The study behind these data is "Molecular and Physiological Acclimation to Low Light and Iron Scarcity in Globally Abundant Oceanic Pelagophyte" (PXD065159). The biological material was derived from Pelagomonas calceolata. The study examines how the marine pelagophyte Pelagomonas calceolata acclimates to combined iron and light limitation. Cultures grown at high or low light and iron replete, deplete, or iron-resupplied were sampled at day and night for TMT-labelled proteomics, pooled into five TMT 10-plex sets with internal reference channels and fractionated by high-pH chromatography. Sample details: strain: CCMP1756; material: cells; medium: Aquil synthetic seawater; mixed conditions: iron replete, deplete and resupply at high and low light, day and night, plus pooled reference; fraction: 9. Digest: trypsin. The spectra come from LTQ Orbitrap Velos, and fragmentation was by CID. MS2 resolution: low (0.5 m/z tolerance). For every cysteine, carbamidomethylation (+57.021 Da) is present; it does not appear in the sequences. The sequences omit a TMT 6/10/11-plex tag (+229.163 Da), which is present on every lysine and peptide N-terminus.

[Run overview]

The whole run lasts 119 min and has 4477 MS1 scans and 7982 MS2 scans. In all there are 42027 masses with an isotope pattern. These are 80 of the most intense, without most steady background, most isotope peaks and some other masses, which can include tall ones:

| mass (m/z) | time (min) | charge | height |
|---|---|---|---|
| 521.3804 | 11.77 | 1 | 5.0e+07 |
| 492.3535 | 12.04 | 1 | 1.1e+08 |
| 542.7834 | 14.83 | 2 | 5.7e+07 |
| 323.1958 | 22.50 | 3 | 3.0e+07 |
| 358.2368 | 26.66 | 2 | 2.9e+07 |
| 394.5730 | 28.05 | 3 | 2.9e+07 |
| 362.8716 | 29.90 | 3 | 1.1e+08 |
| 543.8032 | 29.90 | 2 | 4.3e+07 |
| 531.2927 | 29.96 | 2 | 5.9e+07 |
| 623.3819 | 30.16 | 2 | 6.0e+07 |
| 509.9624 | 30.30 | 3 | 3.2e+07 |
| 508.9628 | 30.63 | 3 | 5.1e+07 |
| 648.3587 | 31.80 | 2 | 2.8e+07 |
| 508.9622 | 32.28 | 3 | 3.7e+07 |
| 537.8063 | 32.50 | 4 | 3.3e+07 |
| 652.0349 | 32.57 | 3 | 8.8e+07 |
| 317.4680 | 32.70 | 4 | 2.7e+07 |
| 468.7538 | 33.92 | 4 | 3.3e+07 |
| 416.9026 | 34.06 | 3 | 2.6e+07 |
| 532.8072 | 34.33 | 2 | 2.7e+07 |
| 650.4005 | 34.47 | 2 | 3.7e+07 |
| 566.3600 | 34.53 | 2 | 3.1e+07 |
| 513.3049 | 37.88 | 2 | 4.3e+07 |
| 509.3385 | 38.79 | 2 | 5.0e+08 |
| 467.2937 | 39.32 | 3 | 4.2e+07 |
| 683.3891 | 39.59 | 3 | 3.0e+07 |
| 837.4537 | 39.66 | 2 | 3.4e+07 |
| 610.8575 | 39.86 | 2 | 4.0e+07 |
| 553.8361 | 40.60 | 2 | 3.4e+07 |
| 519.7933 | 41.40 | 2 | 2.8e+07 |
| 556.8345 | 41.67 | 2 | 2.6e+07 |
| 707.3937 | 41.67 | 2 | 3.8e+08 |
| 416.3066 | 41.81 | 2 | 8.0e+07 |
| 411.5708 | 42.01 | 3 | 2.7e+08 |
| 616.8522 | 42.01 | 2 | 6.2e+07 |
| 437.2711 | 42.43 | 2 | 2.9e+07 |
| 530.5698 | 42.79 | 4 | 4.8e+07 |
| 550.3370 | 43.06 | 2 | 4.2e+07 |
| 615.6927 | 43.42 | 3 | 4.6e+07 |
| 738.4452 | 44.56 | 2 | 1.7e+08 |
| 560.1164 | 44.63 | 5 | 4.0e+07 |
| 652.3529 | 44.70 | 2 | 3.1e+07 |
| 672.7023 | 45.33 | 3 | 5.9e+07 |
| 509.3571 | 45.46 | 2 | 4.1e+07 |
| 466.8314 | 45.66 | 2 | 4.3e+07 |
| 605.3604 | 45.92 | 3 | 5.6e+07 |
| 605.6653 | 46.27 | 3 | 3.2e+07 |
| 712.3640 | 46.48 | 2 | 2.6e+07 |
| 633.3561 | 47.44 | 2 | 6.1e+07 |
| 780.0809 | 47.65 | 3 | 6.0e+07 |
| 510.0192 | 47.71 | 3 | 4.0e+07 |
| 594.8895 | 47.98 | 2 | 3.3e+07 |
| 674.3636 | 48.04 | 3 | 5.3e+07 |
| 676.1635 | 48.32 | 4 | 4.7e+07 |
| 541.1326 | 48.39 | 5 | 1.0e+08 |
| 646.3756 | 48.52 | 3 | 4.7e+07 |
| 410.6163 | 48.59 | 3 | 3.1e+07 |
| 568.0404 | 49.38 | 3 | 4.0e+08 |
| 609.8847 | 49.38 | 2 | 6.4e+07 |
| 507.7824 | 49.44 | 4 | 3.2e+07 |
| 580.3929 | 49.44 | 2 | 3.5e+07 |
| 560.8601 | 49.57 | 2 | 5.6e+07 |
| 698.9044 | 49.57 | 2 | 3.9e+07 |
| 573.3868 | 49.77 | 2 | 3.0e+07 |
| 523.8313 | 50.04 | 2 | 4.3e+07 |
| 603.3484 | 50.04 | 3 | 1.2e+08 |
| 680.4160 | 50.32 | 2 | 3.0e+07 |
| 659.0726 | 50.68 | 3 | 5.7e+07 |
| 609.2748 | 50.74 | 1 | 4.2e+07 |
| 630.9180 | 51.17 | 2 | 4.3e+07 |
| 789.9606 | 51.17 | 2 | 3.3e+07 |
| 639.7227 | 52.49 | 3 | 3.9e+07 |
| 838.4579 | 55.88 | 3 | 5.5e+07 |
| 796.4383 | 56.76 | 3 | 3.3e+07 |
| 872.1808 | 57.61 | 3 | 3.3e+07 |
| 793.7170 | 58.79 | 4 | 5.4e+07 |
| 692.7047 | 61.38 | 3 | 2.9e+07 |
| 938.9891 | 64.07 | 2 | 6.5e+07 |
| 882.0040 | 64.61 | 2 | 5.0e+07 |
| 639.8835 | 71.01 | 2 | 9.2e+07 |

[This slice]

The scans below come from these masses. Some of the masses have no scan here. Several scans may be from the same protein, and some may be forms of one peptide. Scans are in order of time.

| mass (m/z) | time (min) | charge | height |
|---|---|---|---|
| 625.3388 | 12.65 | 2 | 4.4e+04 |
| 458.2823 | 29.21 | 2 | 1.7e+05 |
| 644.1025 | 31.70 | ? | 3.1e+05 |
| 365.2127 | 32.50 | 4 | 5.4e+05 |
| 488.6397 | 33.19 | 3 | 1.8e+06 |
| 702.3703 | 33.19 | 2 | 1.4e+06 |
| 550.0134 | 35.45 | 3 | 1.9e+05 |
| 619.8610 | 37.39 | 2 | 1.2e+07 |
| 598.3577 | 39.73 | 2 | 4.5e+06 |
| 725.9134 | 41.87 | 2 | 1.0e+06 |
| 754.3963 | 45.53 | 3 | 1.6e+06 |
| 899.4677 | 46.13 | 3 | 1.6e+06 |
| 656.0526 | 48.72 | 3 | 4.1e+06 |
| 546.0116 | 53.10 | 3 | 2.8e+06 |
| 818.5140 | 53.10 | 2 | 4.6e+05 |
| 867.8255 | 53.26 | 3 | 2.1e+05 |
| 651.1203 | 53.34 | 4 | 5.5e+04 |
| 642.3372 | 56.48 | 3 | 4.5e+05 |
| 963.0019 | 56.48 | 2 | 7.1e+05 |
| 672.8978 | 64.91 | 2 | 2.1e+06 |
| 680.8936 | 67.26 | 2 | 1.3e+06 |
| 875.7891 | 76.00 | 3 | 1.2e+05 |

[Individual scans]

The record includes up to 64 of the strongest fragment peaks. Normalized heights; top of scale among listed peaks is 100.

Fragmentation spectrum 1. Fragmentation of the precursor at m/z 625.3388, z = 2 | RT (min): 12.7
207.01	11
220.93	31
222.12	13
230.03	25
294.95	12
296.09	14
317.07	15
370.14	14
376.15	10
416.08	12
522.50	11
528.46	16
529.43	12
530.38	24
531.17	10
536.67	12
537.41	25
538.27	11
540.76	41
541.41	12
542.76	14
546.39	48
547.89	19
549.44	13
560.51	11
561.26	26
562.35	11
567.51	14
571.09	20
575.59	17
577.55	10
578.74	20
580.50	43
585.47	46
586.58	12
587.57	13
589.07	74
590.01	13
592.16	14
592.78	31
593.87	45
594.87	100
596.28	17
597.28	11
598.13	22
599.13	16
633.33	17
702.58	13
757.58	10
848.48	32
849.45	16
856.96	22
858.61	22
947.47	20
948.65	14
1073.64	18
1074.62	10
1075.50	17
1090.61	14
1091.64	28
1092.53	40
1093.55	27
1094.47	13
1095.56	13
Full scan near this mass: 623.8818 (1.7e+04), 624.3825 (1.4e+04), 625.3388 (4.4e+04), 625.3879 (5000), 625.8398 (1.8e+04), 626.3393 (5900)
Putative IDs: {"SSTQSQVQR": 0.75, "something unlisted": 0.25}
From: PDZ domain-containing protein (PECAL_2P12940, A0A8J2SI82), if the peptide is right
Peak annotations: 317.07 -> b1, 376.15 -> a2, 530.38 -> y4, 633.33 -> b4, 848.48 -> b6, 849.45 -> b6 isotope, 947.47 -> b7, 948.65 -> b7 isotope, 1075.50 -> b8

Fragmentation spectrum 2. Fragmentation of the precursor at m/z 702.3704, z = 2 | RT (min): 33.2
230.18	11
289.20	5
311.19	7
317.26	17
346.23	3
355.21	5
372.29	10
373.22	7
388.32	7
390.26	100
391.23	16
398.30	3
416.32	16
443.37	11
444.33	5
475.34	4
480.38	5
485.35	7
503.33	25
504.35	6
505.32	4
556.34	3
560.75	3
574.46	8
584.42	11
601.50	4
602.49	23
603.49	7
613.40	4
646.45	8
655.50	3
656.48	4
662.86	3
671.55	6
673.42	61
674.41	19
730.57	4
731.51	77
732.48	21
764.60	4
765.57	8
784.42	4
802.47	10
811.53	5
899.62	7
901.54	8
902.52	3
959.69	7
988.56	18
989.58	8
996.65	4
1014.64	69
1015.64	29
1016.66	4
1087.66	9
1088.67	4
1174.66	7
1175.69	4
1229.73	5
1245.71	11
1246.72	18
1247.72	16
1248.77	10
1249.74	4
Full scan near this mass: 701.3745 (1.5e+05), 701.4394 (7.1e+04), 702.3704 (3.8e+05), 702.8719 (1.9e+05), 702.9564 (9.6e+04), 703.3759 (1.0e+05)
Putative IDs: {"SVSVEPADGTGR": 0.99}
From: Coenzyme Q-binding protein COQ10 START domain-containing protein (PECAL_3P11650, A0A8J2SPJ9)
Peak annotations: 317.26 -> b1, 372.29 -> y4-H2O, 388.32 -> a2, 390.26 -> y4, 391.23 -> y4 isotope, 398.30 -> b2-H2O, 416.32 -> b2, 475.34 -> a3, 485.35 -> b3-H2O, 503.33 -> b3, 504.35 -> b3 isotope, 505.32 -> y5, 574.46 -> a4, 584.42 -> b4-H2O, 602.49 -> b4, 603.49 -> b4 isotope, 655.50 -> y7-H2O, 656.48 -> y7-NH3, 673.42 -> y7, 674.41 -> y7 isotope, 731.51 -> b5, 732.48 -> b5 isotope, 784.42 -> y8-H2O, 802.47 -> y8, 811.53 -> b6-NH3, 899.62 -> b7, 901.54 -> y9, 902.52 -> y9 isotope, 988.56 -> y10, 989.58 -> y10 isotope, 996.65 -> b8-H2O, 1014.64 -> b8, 1015.64 -> b8 isotope, 1087.66 -> y11, 1088.67 -> y11 isotope, 1229.73 -> b11

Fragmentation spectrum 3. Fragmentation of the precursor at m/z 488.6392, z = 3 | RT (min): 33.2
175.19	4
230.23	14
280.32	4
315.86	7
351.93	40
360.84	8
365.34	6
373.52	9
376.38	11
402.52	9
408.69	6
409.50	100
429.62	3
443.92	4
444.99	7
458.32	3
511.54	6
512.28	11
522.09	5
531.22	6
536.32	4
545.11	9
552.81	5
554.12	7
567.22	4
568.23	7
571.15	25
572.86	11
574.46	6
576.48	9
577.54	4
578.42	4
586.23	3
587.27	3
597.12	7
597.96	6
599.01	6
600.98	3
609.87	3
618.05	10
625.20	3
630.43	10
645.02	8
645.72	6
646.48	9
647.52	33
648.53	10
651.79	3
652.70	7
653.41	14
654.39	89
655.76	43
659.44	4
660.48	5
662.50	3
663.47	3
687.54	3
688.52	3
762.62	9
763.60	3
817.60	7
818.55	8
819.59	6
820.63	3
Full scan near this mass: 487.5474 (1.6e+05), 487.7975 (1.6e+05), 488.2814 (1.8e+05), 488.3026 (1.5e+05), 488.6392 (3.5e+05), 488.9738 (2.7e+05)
Putative IDs: {"KDDASLK": 0.90}
From: Uncharacterized protein (PCAL00307_LOCUS3241, A0A7S4E3U7)
Peak annotations: 351.93 -> b2^2, 376.38 -> y1, 409.50 -> b3^2, 545.11 -> b6^2, 576.48 -> y3, 577.54 -> y3 isotope, 630.43 -> y4-NH3, 647.52 -> y4, 648.53 -> y4 isotope, 762.62 -> y5, 763.60 -> y5 isotope, 817.60 -> b3

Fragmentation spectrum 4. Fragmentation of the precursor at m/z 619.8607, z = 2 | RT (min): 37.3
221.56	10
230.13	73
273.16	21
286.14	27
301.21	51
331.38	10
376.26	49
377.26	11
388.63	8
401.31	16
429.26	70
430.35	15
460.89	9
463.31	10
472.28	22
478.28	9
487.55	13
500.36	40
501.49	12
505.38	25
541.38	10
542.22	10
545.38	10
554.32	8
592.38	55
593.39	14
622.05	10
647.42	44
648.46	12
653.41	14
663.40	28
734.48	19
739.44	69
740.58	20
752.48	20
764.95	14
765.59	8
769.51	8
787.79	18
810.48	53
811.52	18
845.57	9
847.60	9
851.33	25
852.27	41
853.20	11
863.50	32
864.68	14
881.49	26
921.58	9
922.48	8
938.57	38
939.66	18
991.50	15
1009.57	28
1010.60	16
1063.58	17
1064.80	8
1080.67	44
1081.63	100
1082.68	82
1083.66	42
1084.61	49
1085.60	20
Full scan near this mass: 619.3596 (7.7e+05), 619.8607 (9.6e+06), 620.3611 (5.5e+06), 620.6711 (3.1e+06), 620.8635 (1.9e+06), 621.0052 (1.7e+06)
Putative IDs: {"AQAFSEK": 0.99}
From: Histidine kinase/HSP90-like ATPase domain-containing protein (PECAL_1P33710, A0A8J2SFG5)
Peak annotations: 273.16 -> a1, 301.21 -> b1, 376.26 -> y1, 377.26 -> y1 isotope, 401.31 -> a2, 429.26 -> b2, 430.35 -> b2 isotope, 472.28 -> a3, 500.36 -> b3, 501.49 -> b3 isotope, 505.38 -> y2, 592.38 -> y3, 593.39 -> y3 isotope, 647.42 -> b4, 648.46 -> b4 isotope, 734.48 -> b5, 739.44 -> y4, 740.58 -> y4 isotope, 810.48 -> y5, 811.52 -> y5 isotope, 863.50 -> b6, 864.68 -> b6 isotope, 938.57 -> y6, 939.66 -> y6 isotope

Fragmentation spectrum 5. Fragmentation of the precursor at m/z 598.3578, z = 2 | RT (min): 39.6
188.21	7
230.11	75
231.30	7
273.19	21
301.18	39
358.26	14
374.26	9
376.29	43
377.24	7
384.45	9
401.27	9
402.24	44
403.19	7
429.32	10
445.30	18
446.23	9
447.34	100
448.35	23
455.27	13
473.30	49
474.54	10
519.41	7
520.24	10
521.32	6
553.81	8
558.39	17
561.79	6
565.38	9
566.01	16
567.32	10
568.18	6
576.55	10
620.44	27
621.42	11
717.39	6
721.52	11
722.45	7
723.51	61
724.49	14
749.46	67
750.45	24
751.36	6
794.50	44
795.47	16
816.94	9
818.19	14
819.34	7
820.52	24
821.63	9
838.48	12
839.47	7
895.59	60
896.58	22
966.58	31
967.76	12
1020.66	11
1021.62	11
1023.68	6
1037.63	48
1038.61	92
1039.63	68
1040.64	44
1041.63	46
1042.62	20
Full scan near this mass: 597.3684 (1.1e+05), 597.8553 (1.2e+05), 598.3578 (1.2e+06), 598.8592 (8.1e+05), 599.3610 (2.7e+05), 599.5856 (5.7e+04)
Putative IDs: {"ATAFEAK": 0.99}
From: Uncharacterized protein (PCAL00307_LOCUS15671, A0A7S4A0M7)
Peak annotations: 273.19 -> a1, 301.18 -> b1, 358.26 -> y1-H2O, 374.26 -> a2, 376.29 -> y1, 377.24 -> y1 isotope, 402.24 -> b2, 403.19 -> b2 isotope, 429.32 -> y2-H2O, 445.30 -> a3, 447.34 -> y2, 448.35 -> y2 isotope, 455.27 -> b3-H2O, 473.30 -> b3, 558.39 -> y3-H2O, 620.44 -> b4, 621.42 -> b4 isotope, 723.51 -> y4, 724.49 -> y4 isotope, 749.46 -> b5, 750.45 -> b5 isotope, 794.50 -> y5, 795.47 -> y5 isotope, 820.52 -> b6, 821.63 -> b6 isotope, 895.59 -> y6, 896.58 -> y6 isotope

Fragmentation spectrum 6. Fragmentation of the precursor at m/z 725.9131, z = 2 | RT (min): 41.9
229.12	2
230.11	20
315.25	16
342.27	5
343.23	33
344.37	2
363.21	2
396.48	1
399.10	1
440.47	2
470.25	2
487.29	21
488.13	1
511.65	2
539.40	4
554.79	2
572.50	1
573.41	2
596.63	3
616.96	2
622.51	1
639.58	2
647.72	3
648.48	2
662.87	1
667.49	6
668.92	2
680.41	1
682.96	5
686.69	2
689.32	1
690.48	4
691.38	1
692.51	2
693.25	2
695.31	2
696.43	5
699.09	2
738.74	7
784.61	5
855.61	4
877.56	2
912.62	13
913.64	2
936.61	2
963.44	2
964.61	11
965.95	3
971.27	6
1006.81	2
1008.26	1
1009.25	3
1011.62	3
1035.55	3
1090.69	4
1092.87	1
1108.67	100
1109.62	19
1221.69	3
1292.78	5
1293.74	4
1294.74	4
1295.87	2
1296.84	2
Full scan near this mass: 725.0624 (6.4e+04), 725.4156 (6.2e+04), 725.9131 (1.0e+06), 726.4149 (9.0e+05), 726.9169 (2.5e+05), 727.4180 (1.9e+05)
Putative IDs: {"LPVGAAPEAGPSR": 0.99}
From: Eukaryotic translation initiation factor 2A (PCAL00307_LOCUS18076, A0A7S4A3S9)
Peak annotations: 315.25 -> a1, 342.27 -> y3-NH3, 343.23 -> b1, 487.29 -> y5, 488.13 -> y5 isotope, 539.40 -> b3, 596.63 -> b4, 639.58 -> a5, 667.49 -> b5, 695.31 -> y7-H2O, 696.43 -> y7-NH3, 738.74 -> b6, 784.61 -> y8, 855.61 -> y9, 912.62 -> y10, 913.64 -> y10 isotope, 936.61 -> a8, 964.61 -> b8, 1011.62 -> y11, 1035.55 -> b9, 1090.69 -> y12-H2O, 1108.67 -> y12, 1109.62 -> y12 isotope

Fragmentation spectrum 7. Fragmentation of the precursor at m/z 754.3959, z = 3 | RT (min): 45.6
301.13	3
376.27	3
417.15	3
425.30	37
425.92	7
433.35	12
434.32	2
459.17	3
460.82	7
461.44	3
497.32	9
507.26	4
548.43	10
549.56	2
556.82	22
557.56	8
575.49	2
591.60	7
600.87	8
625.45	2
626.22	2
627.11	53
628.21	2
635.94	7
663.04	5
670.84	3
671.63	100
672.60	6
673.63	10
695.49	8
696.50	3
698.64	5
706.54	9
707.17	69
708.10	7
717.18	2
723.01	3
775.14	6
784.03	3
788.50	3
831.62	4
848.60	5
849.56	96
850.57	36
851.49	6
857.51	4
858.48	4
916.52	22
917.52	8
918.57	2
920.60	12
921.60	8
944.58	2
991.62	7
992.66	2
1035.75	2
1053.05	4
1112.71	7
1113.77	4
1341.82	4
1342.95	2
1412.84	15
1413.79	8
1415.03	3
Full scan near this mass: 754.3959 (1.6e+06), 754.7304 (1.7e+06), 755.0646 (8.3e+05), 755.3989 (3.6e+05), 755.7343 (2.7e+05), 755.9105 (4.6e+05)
Putative IDs: {"MNGQQQPVSAAAPGFDGK": 0.99}
From: Nucleoid-associated protein (PECAL_6P06370, A0A8J2SZN7)
Peak annotations: 376.27 -> y1, 425.30 -> y6^2, 433.35 -> y2, 434.32 -> y2 isotope, 460.82 -> y7^2, 548.43 -> y3, 549.56 -> y3 isotope, 556.82 -> b8^2, 575.49 -> y10^2, 627.11 -> b10-H2O^2, 635.94 -> b10^2, 671.63 -> b11^2, 673.63 -> y12^2, 695.49 -> y4, 696.50 -> y4 isotope, 707.17 -> b12^2, 784.03 -> b14^2, 788.50 -> b5, 831.62 -> y6-H2O, 848.60 -> b15-H2O^2, 849.56 -> y6, 850.57 -> y6 isotope, 916.52 -> b6, 917.52 -> b6 isotope, 920.60 -> y7, 921.60 -> y7 isotope, 991.62 -> y8, 992.66 -> y8 isotope, 1112.71 -> b8, 1113.77 -> b8 isotope, 1341.82 -> b11, 1342.95 -> b11 isotope, 1412.84 -> b12, 1413.79 -> b12 isotope

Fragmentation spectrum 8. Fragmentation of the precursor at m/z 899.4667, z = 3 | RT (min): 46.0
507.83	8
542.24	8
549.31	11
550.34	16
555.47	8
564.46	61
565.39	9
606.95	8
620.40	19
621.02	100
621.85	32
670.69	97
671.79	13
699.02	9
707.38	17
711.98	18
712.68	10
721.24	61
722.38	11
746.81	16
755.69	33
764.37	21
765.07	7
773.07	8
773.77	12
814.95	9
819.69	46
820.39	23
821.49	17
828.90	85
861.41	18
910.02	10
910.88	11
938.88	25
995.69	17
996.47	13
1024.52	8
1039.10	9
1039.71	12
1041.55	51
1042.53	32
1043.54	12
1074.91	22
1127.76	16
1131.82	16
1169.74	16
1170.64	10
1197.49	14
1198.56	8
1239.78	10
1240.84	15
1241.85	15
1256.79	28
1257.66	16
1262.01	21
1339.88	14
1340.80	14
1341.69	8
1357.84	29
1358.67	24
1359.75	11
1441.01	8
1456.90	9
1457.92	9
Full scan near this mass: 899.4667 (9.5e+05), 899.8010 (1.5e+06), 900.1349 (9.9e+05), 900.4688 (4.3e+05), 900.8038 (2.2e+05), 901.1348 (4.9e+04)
Putative IDs: {"RVETTPTIIVTSQYGNSANMER": 0.99}
From: Histidine kinase/HSP90-like ATPase domain-containing protein (PECAL_1P33710, A0A8J2SFG5)
Peak annotations: 507.83 -> b7^2, 549.31 -> y4, 564.46 -> b8^2, 620.40 -> y5, 621.02 -> b9^2, 670.69 -> b10^2, 707.38 -> y6, 721.24 -> b11^2, 755.69 -> b12-H2O^2, 819.69 -> b13-H2O^2, 821.49 -> y7, 828.90 -> b13^2, 861.41 -> y8-NH3, 910.02 -> b14^2, 938.88 -> b15^2, 995.69 -> b16^2, 1024.52 -> y9-NH3, 1039.10 -> b17^2, 1041.55 -> y9, 1042.53 -> y9 isotope, 1074.91 -> b18^2, 1127.76 -> b8, 1131.82 -> b19^2, 1169.74 -> y10, 1170.64 -> y10 isotope, 1197.49 -> b20^2, 1240.84 -> b9, 1241.85 -> b9 isotope, 1256.79 -> y11, 1257.66 -> y11 isotope, 1262.01 -> b21^2, 1339.88 -> b10, 1340.80 -> b10 isotope, 1441.01 -> b11, 1456.90 -> y13, 1457.92 -> y13 isotope

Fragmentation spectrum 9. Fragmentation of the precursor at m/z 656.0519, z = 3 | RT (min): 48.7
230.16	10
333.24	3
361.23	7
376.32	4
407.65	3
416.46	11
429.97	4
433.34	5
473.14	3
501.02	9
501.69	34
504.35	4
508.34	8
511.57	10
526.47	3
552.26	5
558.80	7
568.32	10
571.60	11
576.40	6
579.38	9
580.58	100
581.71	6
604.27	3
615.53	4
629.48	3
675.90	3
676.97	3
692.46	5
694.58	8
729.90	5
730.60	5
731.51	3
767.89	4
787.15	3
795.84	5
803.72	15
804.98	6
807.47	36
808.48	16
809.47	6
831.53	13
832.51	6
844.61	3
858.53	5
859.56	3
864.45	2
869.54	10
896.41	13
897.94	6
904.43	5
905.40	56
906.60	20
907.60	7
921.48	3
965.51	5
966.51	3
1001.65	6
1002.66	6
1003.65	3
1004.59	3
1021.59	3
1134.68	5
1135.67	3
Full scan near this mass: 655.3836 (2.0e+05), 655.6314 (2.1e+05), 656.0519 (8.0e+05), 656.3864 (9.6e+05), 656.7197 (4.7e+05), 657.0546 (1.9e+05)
Putative IDs: {"MFALDGTPNKGK": 0.99}
From: phosphopyruvate hydratase (PCAL00307_LOCUS10986, A0A7S4E7Q5)
Peak annotations: 333.24 -> a1, 361.23 -> b1, 376.32 -> y1, 433.34 -> y2, 501.69 -> y5^2, 508.34 -> b2, 571.60 -> y7-H2O^2, 579.38 -> b3, 580.58 -> y7^2, 692.46 -> b4, 694.58 -> y9^2, 729.90 -> y10^2, 803.72 -> y11^2, 807.47 -> b5, 808.48 -> b5 isotope, 864.45 -> b6, 965.51 -> b7, 966.51 -> b7 isotope, 1001.65 -> y5

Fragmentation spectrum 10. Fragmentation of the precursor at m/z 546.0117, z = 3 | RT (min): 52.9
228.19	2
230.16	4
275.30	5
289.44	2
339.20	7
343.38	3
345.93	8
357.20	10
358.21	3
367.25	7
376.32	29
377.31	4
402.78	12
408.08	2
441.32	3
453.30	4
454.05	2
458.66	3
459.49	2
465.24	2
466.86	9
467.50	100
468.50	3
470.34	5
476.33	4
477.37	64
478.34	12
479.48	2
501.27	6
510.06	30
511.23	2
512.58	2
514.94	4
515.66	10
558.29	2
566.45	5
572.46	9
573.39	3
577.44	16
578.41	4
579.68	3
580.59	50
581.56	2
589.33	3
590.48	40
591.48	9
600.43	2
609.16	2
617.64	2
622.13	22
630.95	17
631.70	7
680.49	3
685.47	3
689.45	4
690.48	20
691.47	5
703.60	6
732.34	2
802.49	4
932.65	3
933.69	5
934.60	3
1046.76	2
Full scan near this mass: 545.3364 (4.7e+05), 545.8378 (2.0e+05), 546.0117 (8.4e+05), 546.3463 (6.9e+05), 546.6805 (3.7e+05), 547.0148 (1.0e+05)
Putative IDs: {"HPIINELLTK": 0.99}
From: Histidine kinase/HSP90-like ATPase domain-containing protein (PECAL_1P33710, A0A8J2SFG5)
Peak annotations: 339.20 -> a1, 367.25 -> b1, 376.32 -> y1, 377.31 -> y1 isotope, 402.78 -> b5^2, 467.50 -> b6^2, 477.37 -> y2, 478.34 -> y2 isotope, 572.46 -> y3-H2O, 577.44 -> b3, 578.41 -> b3 isotope, 580.59 -> b8^2, 590.48 -> y3, 591.48 -> y3 isotope, 622.13 -> b9-H2O^2, 630.95 -> b9^2, 685.47 -> y4-H2O, 690.48 -> b4, 691.47 -> b4 isotope, 703.60 -> y4, 933.69 -> b6, 934.60 -> b6 isotope, 1046.76 -> b7

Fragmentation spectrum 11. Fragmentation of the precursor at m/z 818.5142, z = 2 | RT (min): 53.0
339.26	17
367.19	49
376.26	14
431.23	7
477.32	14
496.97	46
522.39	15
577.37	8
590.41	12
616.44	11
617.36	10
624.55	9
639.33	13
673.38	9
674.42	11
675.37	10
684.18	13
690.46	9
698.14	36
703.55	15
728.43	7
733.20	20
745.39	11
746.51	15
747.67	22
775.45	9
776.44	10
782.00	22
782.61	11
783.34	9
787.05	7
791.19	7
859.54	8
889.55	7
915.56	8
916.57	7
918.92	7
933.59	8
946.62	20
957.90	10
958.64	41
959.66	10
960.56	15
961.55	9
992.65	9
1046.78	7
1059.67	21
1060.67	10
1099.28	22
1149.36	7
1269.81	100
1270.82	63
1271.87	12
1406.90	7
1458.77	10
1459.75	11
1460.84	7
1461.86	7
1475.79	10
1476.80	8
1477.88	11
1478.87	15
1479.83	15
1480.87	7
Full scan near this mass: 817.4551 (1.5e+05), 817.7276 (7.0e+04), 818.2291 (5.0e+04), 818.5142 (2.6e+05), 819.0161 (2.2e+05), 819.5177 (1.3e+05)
Same neutral mass as scan 10, in a different charge state and at about the same time. Recurring here: scan 10's b3, b4, b6, b7, y1, y2, y3 and y4.
Putative IDs: {"HPIINELLTK": 0.99}
From: Histidine kinase/HSP90-like ATPase domain-containing protein (PECAL_1P33710, A0A8J2SFG5)
Peak annotations: 339.26 -> a1, 367.19 -> b1, 376.26 -> y1, 477.32 -> y2, 577.37 -> b3, 590.41 -> y3, 690.46 -> b4, 703.55 -> y4, 915.56 -> b6-H2O, 933.59 -> b6, 946.62 -> y6, 1046.78 -> b7, 1059.67 -> y7, 1060.67 -> y7 isotope, 1269.81 -> y9, 1270.82 -> y9 isotope

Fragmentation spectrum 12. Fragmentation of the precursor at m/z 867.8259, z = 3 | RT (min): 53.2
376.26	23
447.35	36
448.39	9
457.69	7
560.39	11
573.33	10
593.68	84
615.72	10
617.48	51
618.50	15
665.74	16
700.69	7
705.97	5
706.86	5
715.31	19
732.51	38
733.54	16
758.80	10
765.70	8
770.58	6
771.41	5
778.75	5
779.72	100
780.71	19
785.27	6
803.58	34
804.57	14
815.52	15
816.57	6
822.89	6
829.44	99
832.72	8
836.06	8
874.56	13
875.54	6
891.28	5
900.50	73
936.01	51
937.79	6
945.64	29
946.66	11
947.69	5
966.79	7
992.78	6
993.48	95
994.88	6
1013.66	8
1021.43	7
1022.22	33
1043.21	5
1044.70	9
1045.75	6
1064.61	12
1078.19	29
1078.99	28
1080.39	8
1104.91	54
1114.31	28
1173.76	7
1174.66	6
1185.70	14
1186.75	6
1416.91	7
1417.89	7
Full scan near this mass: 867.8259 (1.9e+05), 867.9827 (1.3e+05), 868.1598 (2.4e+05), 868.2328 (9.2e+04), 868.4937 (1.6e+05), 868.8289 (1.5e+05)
Putative IDs: {"RVTLTNVGDGSVEVAAADGLAK": 0.99}
From: Uncharacterized protein (PCAL00307_LOCUS15671, A0A7S4A0M7)
Peak annotations: 376.26 -> y1, 447.35 -> y2, 448.39 -> y2 isotope, 560.39 -> y3, 593.68 -> b9^2, 617.48 -> y4, 618.50 -> y4 isotope, 665.74 -> b11^2, 705.97 -> b12-H2O^2, 715.31 -> b12^2, 732.51 -> y5, 733.54 -> y5 isotope, 770.58 -> b13-H2O^2, 779.72 -> b13^2, 803.58 -> y6, 804.57 -> y6 isotope, 829.44 -> b14^2, 874.56 -> y7, 875.54 -> y7 isotope, 936.01 -> b17^2, 945.64 -> y8, 946.66 -> y8 isotope, 993.48 -> b18^2, 1013.66 -> b7, 1044.70 -> y9, 1045.75 -> y9 isotope, 1078.19 -> b20^2, 1104.91 -> b21-H2O^2, 1173.76 -> y10, 1174.66 -> y10 isotope, 1185.70 -> b9, 1186.75 -> b9 isotope, 1416.91 -> y13, 1417.89 -> y13 isotope

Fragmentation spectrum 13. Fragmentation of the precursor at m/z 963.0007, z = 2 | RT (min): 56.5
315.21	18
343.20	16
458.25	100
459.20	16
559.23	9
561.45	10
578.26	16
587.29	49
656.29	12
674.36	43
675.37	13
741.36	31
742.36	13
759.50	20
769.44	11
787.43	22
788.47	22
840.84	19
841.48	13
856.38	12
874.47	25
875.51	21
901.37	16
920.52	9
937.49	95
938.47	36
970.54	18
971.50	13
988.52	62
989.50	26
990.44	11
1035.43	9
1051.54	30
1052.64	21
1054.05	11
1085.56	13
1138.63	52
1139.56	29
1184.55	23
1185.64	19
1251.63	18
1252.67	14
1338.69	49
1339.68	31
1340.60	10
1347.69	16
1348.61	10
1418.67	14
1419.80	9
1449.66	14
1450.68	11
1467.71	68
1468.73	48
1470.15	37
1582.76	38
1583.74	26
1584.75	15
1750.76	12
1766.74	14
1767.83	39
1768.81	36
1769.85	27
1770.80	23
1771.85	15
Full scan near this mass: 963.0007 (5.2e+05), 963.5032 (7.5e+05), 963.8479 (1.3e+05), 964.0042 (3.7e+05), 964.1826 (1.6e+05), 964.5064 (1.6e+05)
Putative IDs: {"IDESLSNPVYAGAGFR": 0.99}
From: phosphopyruvate hydratase (PCAL00307_LOCUS10986, A0A7S4E7Q5)
Peak annotations: 315.21 -> a1, 343.20 -> b1, 458.25 -> b2, 459.20 -> b2 isotope, 559.23 -> a3, 578.26 -> y6, 587.29 -> b3, 656.29 -> b4-H2O, 674.36 -> b4, 675.37 -> b4 isotope, 741.36 -> y7, 742.36 -> y7 isotope, 759.50 -> a5, 769.44 -> b5-H2O, 787.43 -> b5, 856.38 -> b6-H2O, 874.47 -> b6, 920.52 -> y9-NH3, 937.49 -> y9, 938.47 -> y9 isotope, 970.54 -> b7-H2O, 988.52 -> b7, 989.50 -> b7 isotope, 1051.54 -> y10, 1052.64 -> y10 isotope, 1085.56 -> b8, 1138.63 -> y11, 1139.56 -> y11 isotope, 1184.55 -> b9, 1185.64 -> b9 isotope, 1251.63 -> y12, 1252.67 -> y12 isotope, 1338.69 -> y13, 1339.68 -> y13 isotope, 1347.69 -> b10, 1348.61 -> b10 isotope, 1418.67 -> b11, 1419.80 -> b11 isotope, 1467.71 -> y14, 1468.73 -> y14 isotope, 1582.76 -> y15, 1583.74 -> y15 isotope, 1750.76 -> b15

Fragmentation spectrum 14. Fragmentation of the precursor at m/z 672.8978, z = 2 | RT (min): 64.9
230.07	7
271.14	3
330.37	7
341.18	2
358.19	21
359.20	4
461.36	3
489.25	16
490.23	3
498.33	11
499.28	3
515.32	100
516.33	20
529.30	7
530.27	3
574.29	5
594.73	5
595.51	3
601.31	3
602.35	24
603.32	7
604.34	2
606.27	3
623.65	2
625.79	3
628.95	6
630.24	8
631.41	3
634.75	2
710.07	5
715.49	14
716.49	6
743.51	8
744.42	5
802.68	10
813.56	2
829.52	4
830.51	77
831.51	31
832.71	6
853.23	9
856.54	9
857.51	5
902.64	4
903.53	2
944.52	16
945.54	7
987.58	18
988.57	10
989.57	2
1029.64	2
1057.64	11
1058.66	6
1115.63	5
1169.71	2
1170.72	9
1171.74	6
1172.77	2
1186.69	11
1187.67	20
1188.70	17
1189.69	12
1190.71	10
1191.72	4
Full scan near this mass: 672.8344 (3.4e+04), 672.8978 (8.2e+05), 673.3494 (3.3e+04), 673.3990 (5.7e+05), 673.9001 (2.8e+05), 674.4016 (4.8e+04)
Putative IDs: {"QMLLDNLLR": 0.99}
From: Uncharacterized protein (PCAL00307_LOCUS15671, A0A7S4A0M7)
Peak annotations: 271.14 -> y2-NH3, 330.37 -> a1, 358.19 -> b1, 359.20 -> b1 isotope, 461.36 -> a2, 489.25 -> b2, 490.23 -> b2 isotope, 498.33 -> y4-NH3, 499.28 -> y4-NH3 isotope, 515.32 -> y4, 516.33 -> y4 isotope, 574.29 -> a3, 602.35 -> b3, 603.32 -> b3 isotope, 630.24 -> y5, 631.41 -> y5 isotope, 715.49 -> b4, 716.49 -> b4 isotope, 743.51 -> y6, 744.42 -> y6 isotope, 813.56 -> b5-NH3, 830.51 -> b5, 831.51 -> b5 isotope, 856.54 -> y7, 857.51 -> y7 isotope, 944.52 -> b6, 945.54 -> b6 isotope, 987.58 -> y8, 988.57 -> y8 isotope, 1029.64 -> a7, 1057.64 -> b7, 1058.66 -> b7 isotope, 1170.72 -> b8, 1171.74 -> b8 isotope

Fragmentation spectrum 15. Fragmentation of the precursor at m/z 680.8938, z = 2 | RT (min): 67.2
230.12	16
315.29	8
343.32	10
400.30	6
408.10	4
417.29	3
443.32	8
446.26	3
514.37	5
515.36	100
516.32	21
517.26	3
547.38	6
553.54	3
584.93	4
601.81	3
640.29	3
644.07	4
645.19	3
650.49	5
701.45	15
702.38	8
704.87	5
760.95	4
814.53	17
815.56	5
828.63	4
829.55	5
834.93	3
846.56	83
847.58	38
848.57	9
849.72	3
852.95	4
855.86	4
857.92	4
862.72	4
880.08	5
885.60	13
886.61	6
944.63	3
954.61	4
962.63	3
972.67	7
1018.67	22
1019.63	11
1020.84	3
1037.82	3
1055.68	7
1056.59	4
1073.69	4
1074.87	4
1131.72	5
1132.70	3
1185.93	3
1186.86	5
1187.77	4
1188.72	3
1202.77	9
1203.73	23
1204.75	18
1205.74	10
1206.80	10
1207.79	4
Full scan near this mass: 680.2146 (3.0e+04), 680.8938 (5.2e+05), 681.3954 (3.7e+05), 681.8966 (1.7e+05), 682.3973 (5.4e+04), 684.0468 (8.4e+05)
Putative IDs: {"IGDWLASTIR": 0.99}
From: Uncharacterized protein (PCAL00307_LOCUS15671, A0A7S4A0M7)
Peak annotations: 315.29 -> a1, 343.32 -> b1, 400.30 -> b2, 515.36 -> b3, 516.32 -> b3 isotope, 547.38 -> y5, 701.45 -> b4, 702.38 -> b4 isotope, 814.53 -> b5, 815.56 -> b5 isotope, 828.63 -> y7-H2O, 829.55 -> y7-NH3, 846.56 -> y7, 847.58 -> y7 isotope, 885.60 -> b6, 886.61 -> b6 isotope, 954.61 -> b7-H2O, 972.67 -> b7, 1018.67 -> y9, 1019.63 -> y9 isotope, 1055.68 -> b8-H2O, 1056.59 -> b8-H2O isotope, 1073.69 -> b8, 1186.86 -> b9, 1187.77 -> b9 isotope

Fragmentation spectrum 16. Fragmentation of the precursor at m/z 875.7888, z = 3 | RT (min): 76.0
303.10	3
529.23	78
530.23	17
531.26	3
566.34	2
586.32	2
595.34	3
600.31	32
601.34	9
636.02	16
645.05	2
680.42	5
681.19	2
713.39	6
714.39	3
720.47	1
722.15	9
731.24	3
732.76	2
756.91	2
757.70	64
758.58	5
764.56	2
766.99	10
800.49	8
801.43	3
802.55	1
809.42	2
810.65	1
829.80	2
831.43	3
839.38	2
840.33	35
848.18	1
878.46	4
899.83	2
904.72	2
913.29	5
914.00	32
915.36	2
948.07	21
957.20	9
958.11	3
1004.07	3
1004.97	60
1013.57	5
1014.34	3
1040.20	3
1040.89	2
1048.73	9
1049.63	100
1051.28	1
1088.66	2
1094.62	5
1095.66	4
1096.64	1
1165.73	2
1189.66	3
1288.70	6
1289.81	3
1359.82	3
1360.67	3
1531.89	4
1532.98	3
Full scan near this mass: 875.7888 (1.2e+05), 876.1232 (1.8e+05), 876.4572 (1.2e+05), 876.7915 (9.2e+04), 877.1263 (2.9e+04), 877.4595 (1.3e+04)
Putative IDs: {"QADGYNPLTVATAFFSLAPEGAR": 0.99}
From: Uncharacterized protein (PCAL00307_LOCUS15671, A0A7S4A0M7)
Peak annotations: 303.10 -> y3, 529.23 -> y5, 530.23 -> y5 isotope, 600.31 -> y6, 636.02 -> b10-H2O^2, 680.42 -> b11^2, 713.39 -> y7, 714.39 -> y7 isotope, 722.15 -> b12-H2O^2, 757.70 -> b13-H2O^2, 800.49 -> y8, 801.43 -> y8 isotope, 840.33 -> b14^2, 878.46 -> b6, 948.07 -> b16-H2O^2, 957.20 -> b16^2, 1004.07 -> y19-H2O^2, 1040.20 -> b18-H2O^2, 1048.73 -> b18^2, 1094.62 -> y10, 1095.66 -> y10 isotope, 1165.73 -> y11, 1189.66 -> b9, 1288.70 -> b10, 1289.81 -> b10 isotope, 1359.82 -> b11, 1360.67 -> b11 isotope, 1531.89 -> b13, 1532.98 -> b13 isotope

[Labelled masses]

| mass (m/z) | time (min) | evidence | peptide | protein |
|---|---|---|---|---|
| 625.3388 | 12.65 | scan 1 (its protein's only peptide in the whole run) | SSTQSQVQR (uncertain) | PDZ domain-containing protein (A0A8J2SI82), if the peptide is right (rests on one peptide) |
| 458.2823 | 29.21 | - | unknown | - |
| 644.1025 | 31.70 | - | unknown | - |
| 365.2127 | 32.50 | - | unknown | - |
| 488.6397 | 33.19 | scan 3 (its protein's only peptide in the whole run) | KDDASLK | Uncharacterized protein (A0A7S4E3U7) (rests on one peptide) |
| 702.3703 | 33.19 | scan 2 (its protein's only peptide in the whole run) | SVSVEPADGTGR | Coenzyme Q-binding protein COQ10 START domain-containing protein (A0A8J2SPJ9) (rests on one peptide) |
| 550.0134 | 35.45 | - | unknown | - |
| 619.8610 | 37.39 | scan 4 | AQAFSEK | Histidine kinase/HSP90-like ATPase domain-containing protein (A0A8J2SFG5) |
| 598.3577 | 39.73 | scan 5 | ATAFEAK | Uncharacterized protein (A0A7S4A0M7) |
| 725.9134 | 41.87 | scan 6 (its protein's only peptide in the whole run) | LPVGAAPEAGPSR | Eukaryotic translation initiation factor 2A (A0A7S4A3S9) (rests on one peptide) |
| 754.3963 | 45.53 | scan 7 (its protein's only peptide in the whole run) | MNGQQQPVSAAAPGFDGK | Nucleoid-associated protein (A0A8J2SZN7) (rests on one peptide) |
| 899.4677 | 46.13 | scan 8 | RVETTPTIIVTSQYGNSANMER | Histidine kinase/HSP90-like ATPase domain-containing protein (A0A8J2SFG5) |
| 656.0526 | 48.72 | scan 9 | MFALDGTPNKGK | phosphopyruvate hydratase (A0A7S4E7Q5) |
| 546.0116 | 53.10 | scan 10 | HPIINELLTK | Histidine kinase/HSP90-like ATPase domain-containing protein (A0A8J2SFG5) |
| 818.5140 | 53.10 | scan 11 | HPIINELLTK | Histidine kinase/HSP90-like ATPase domain-containing protein (A0A8J2SFG5) |
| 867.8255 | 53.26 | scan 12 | RVTLTNVGDGSVEVAAADGLAK | Uncharacterized protein (A0A7S4A0M7) |
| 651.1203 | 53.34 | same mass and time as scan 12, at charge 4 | RVTLTNVGDGSVEVAAADGLAK | Uncharacterized protein (A0A7S4A0M7) |
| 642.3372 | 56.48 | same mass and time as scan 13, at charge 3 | IDESLSNPVYAGAGFR | phosphopyruvate hydratase (A0A7S4E7Q5) |
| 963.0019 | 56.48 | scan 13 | IDESLSNPVYAGAGFR | phosphopyruvate hydratase (A0A7S4E7Q5) |
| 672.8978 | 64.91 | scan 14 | QMLLDNLLR | Uncharacterized protein (A0A7S4A0M7) |
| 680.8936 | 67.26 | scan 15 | IGDWLASTIR | Uncharacterized protein (A0A7S4A0M7) |
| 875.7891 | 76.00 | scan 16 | QADGYNPLTVATAFFSLAPEGAR | Uncharacterized protein (A0A7S4A0M7) |

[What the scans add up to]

- Scans 4, 8, 10 and 11: 3 peptides of Histidine kinase/HSP90-like ATPase domain-containing protein (PECAL_1P33710, A0A8J2SFG5). These scans cover residues 619-640, 644-650 and 668-677 of its 769 residues.
- Scans 5, 12, 14, 15 and 16: 5 peptides of Uncharacterized protein (PCAL00307_LOCUS15671, A0A7S4A0M7). These scans cover residues 39-60, 258-266, 344-366, 603-612 and 730-736 of its 994 residues.
- Scans 9 and 13: 2 peptides of phosphopyruvate hydratase (PCAL00307_LOCUS10986, A0A7S4E7Q5). These scans cover residues 109-120 and 436-451 of its 457 residues.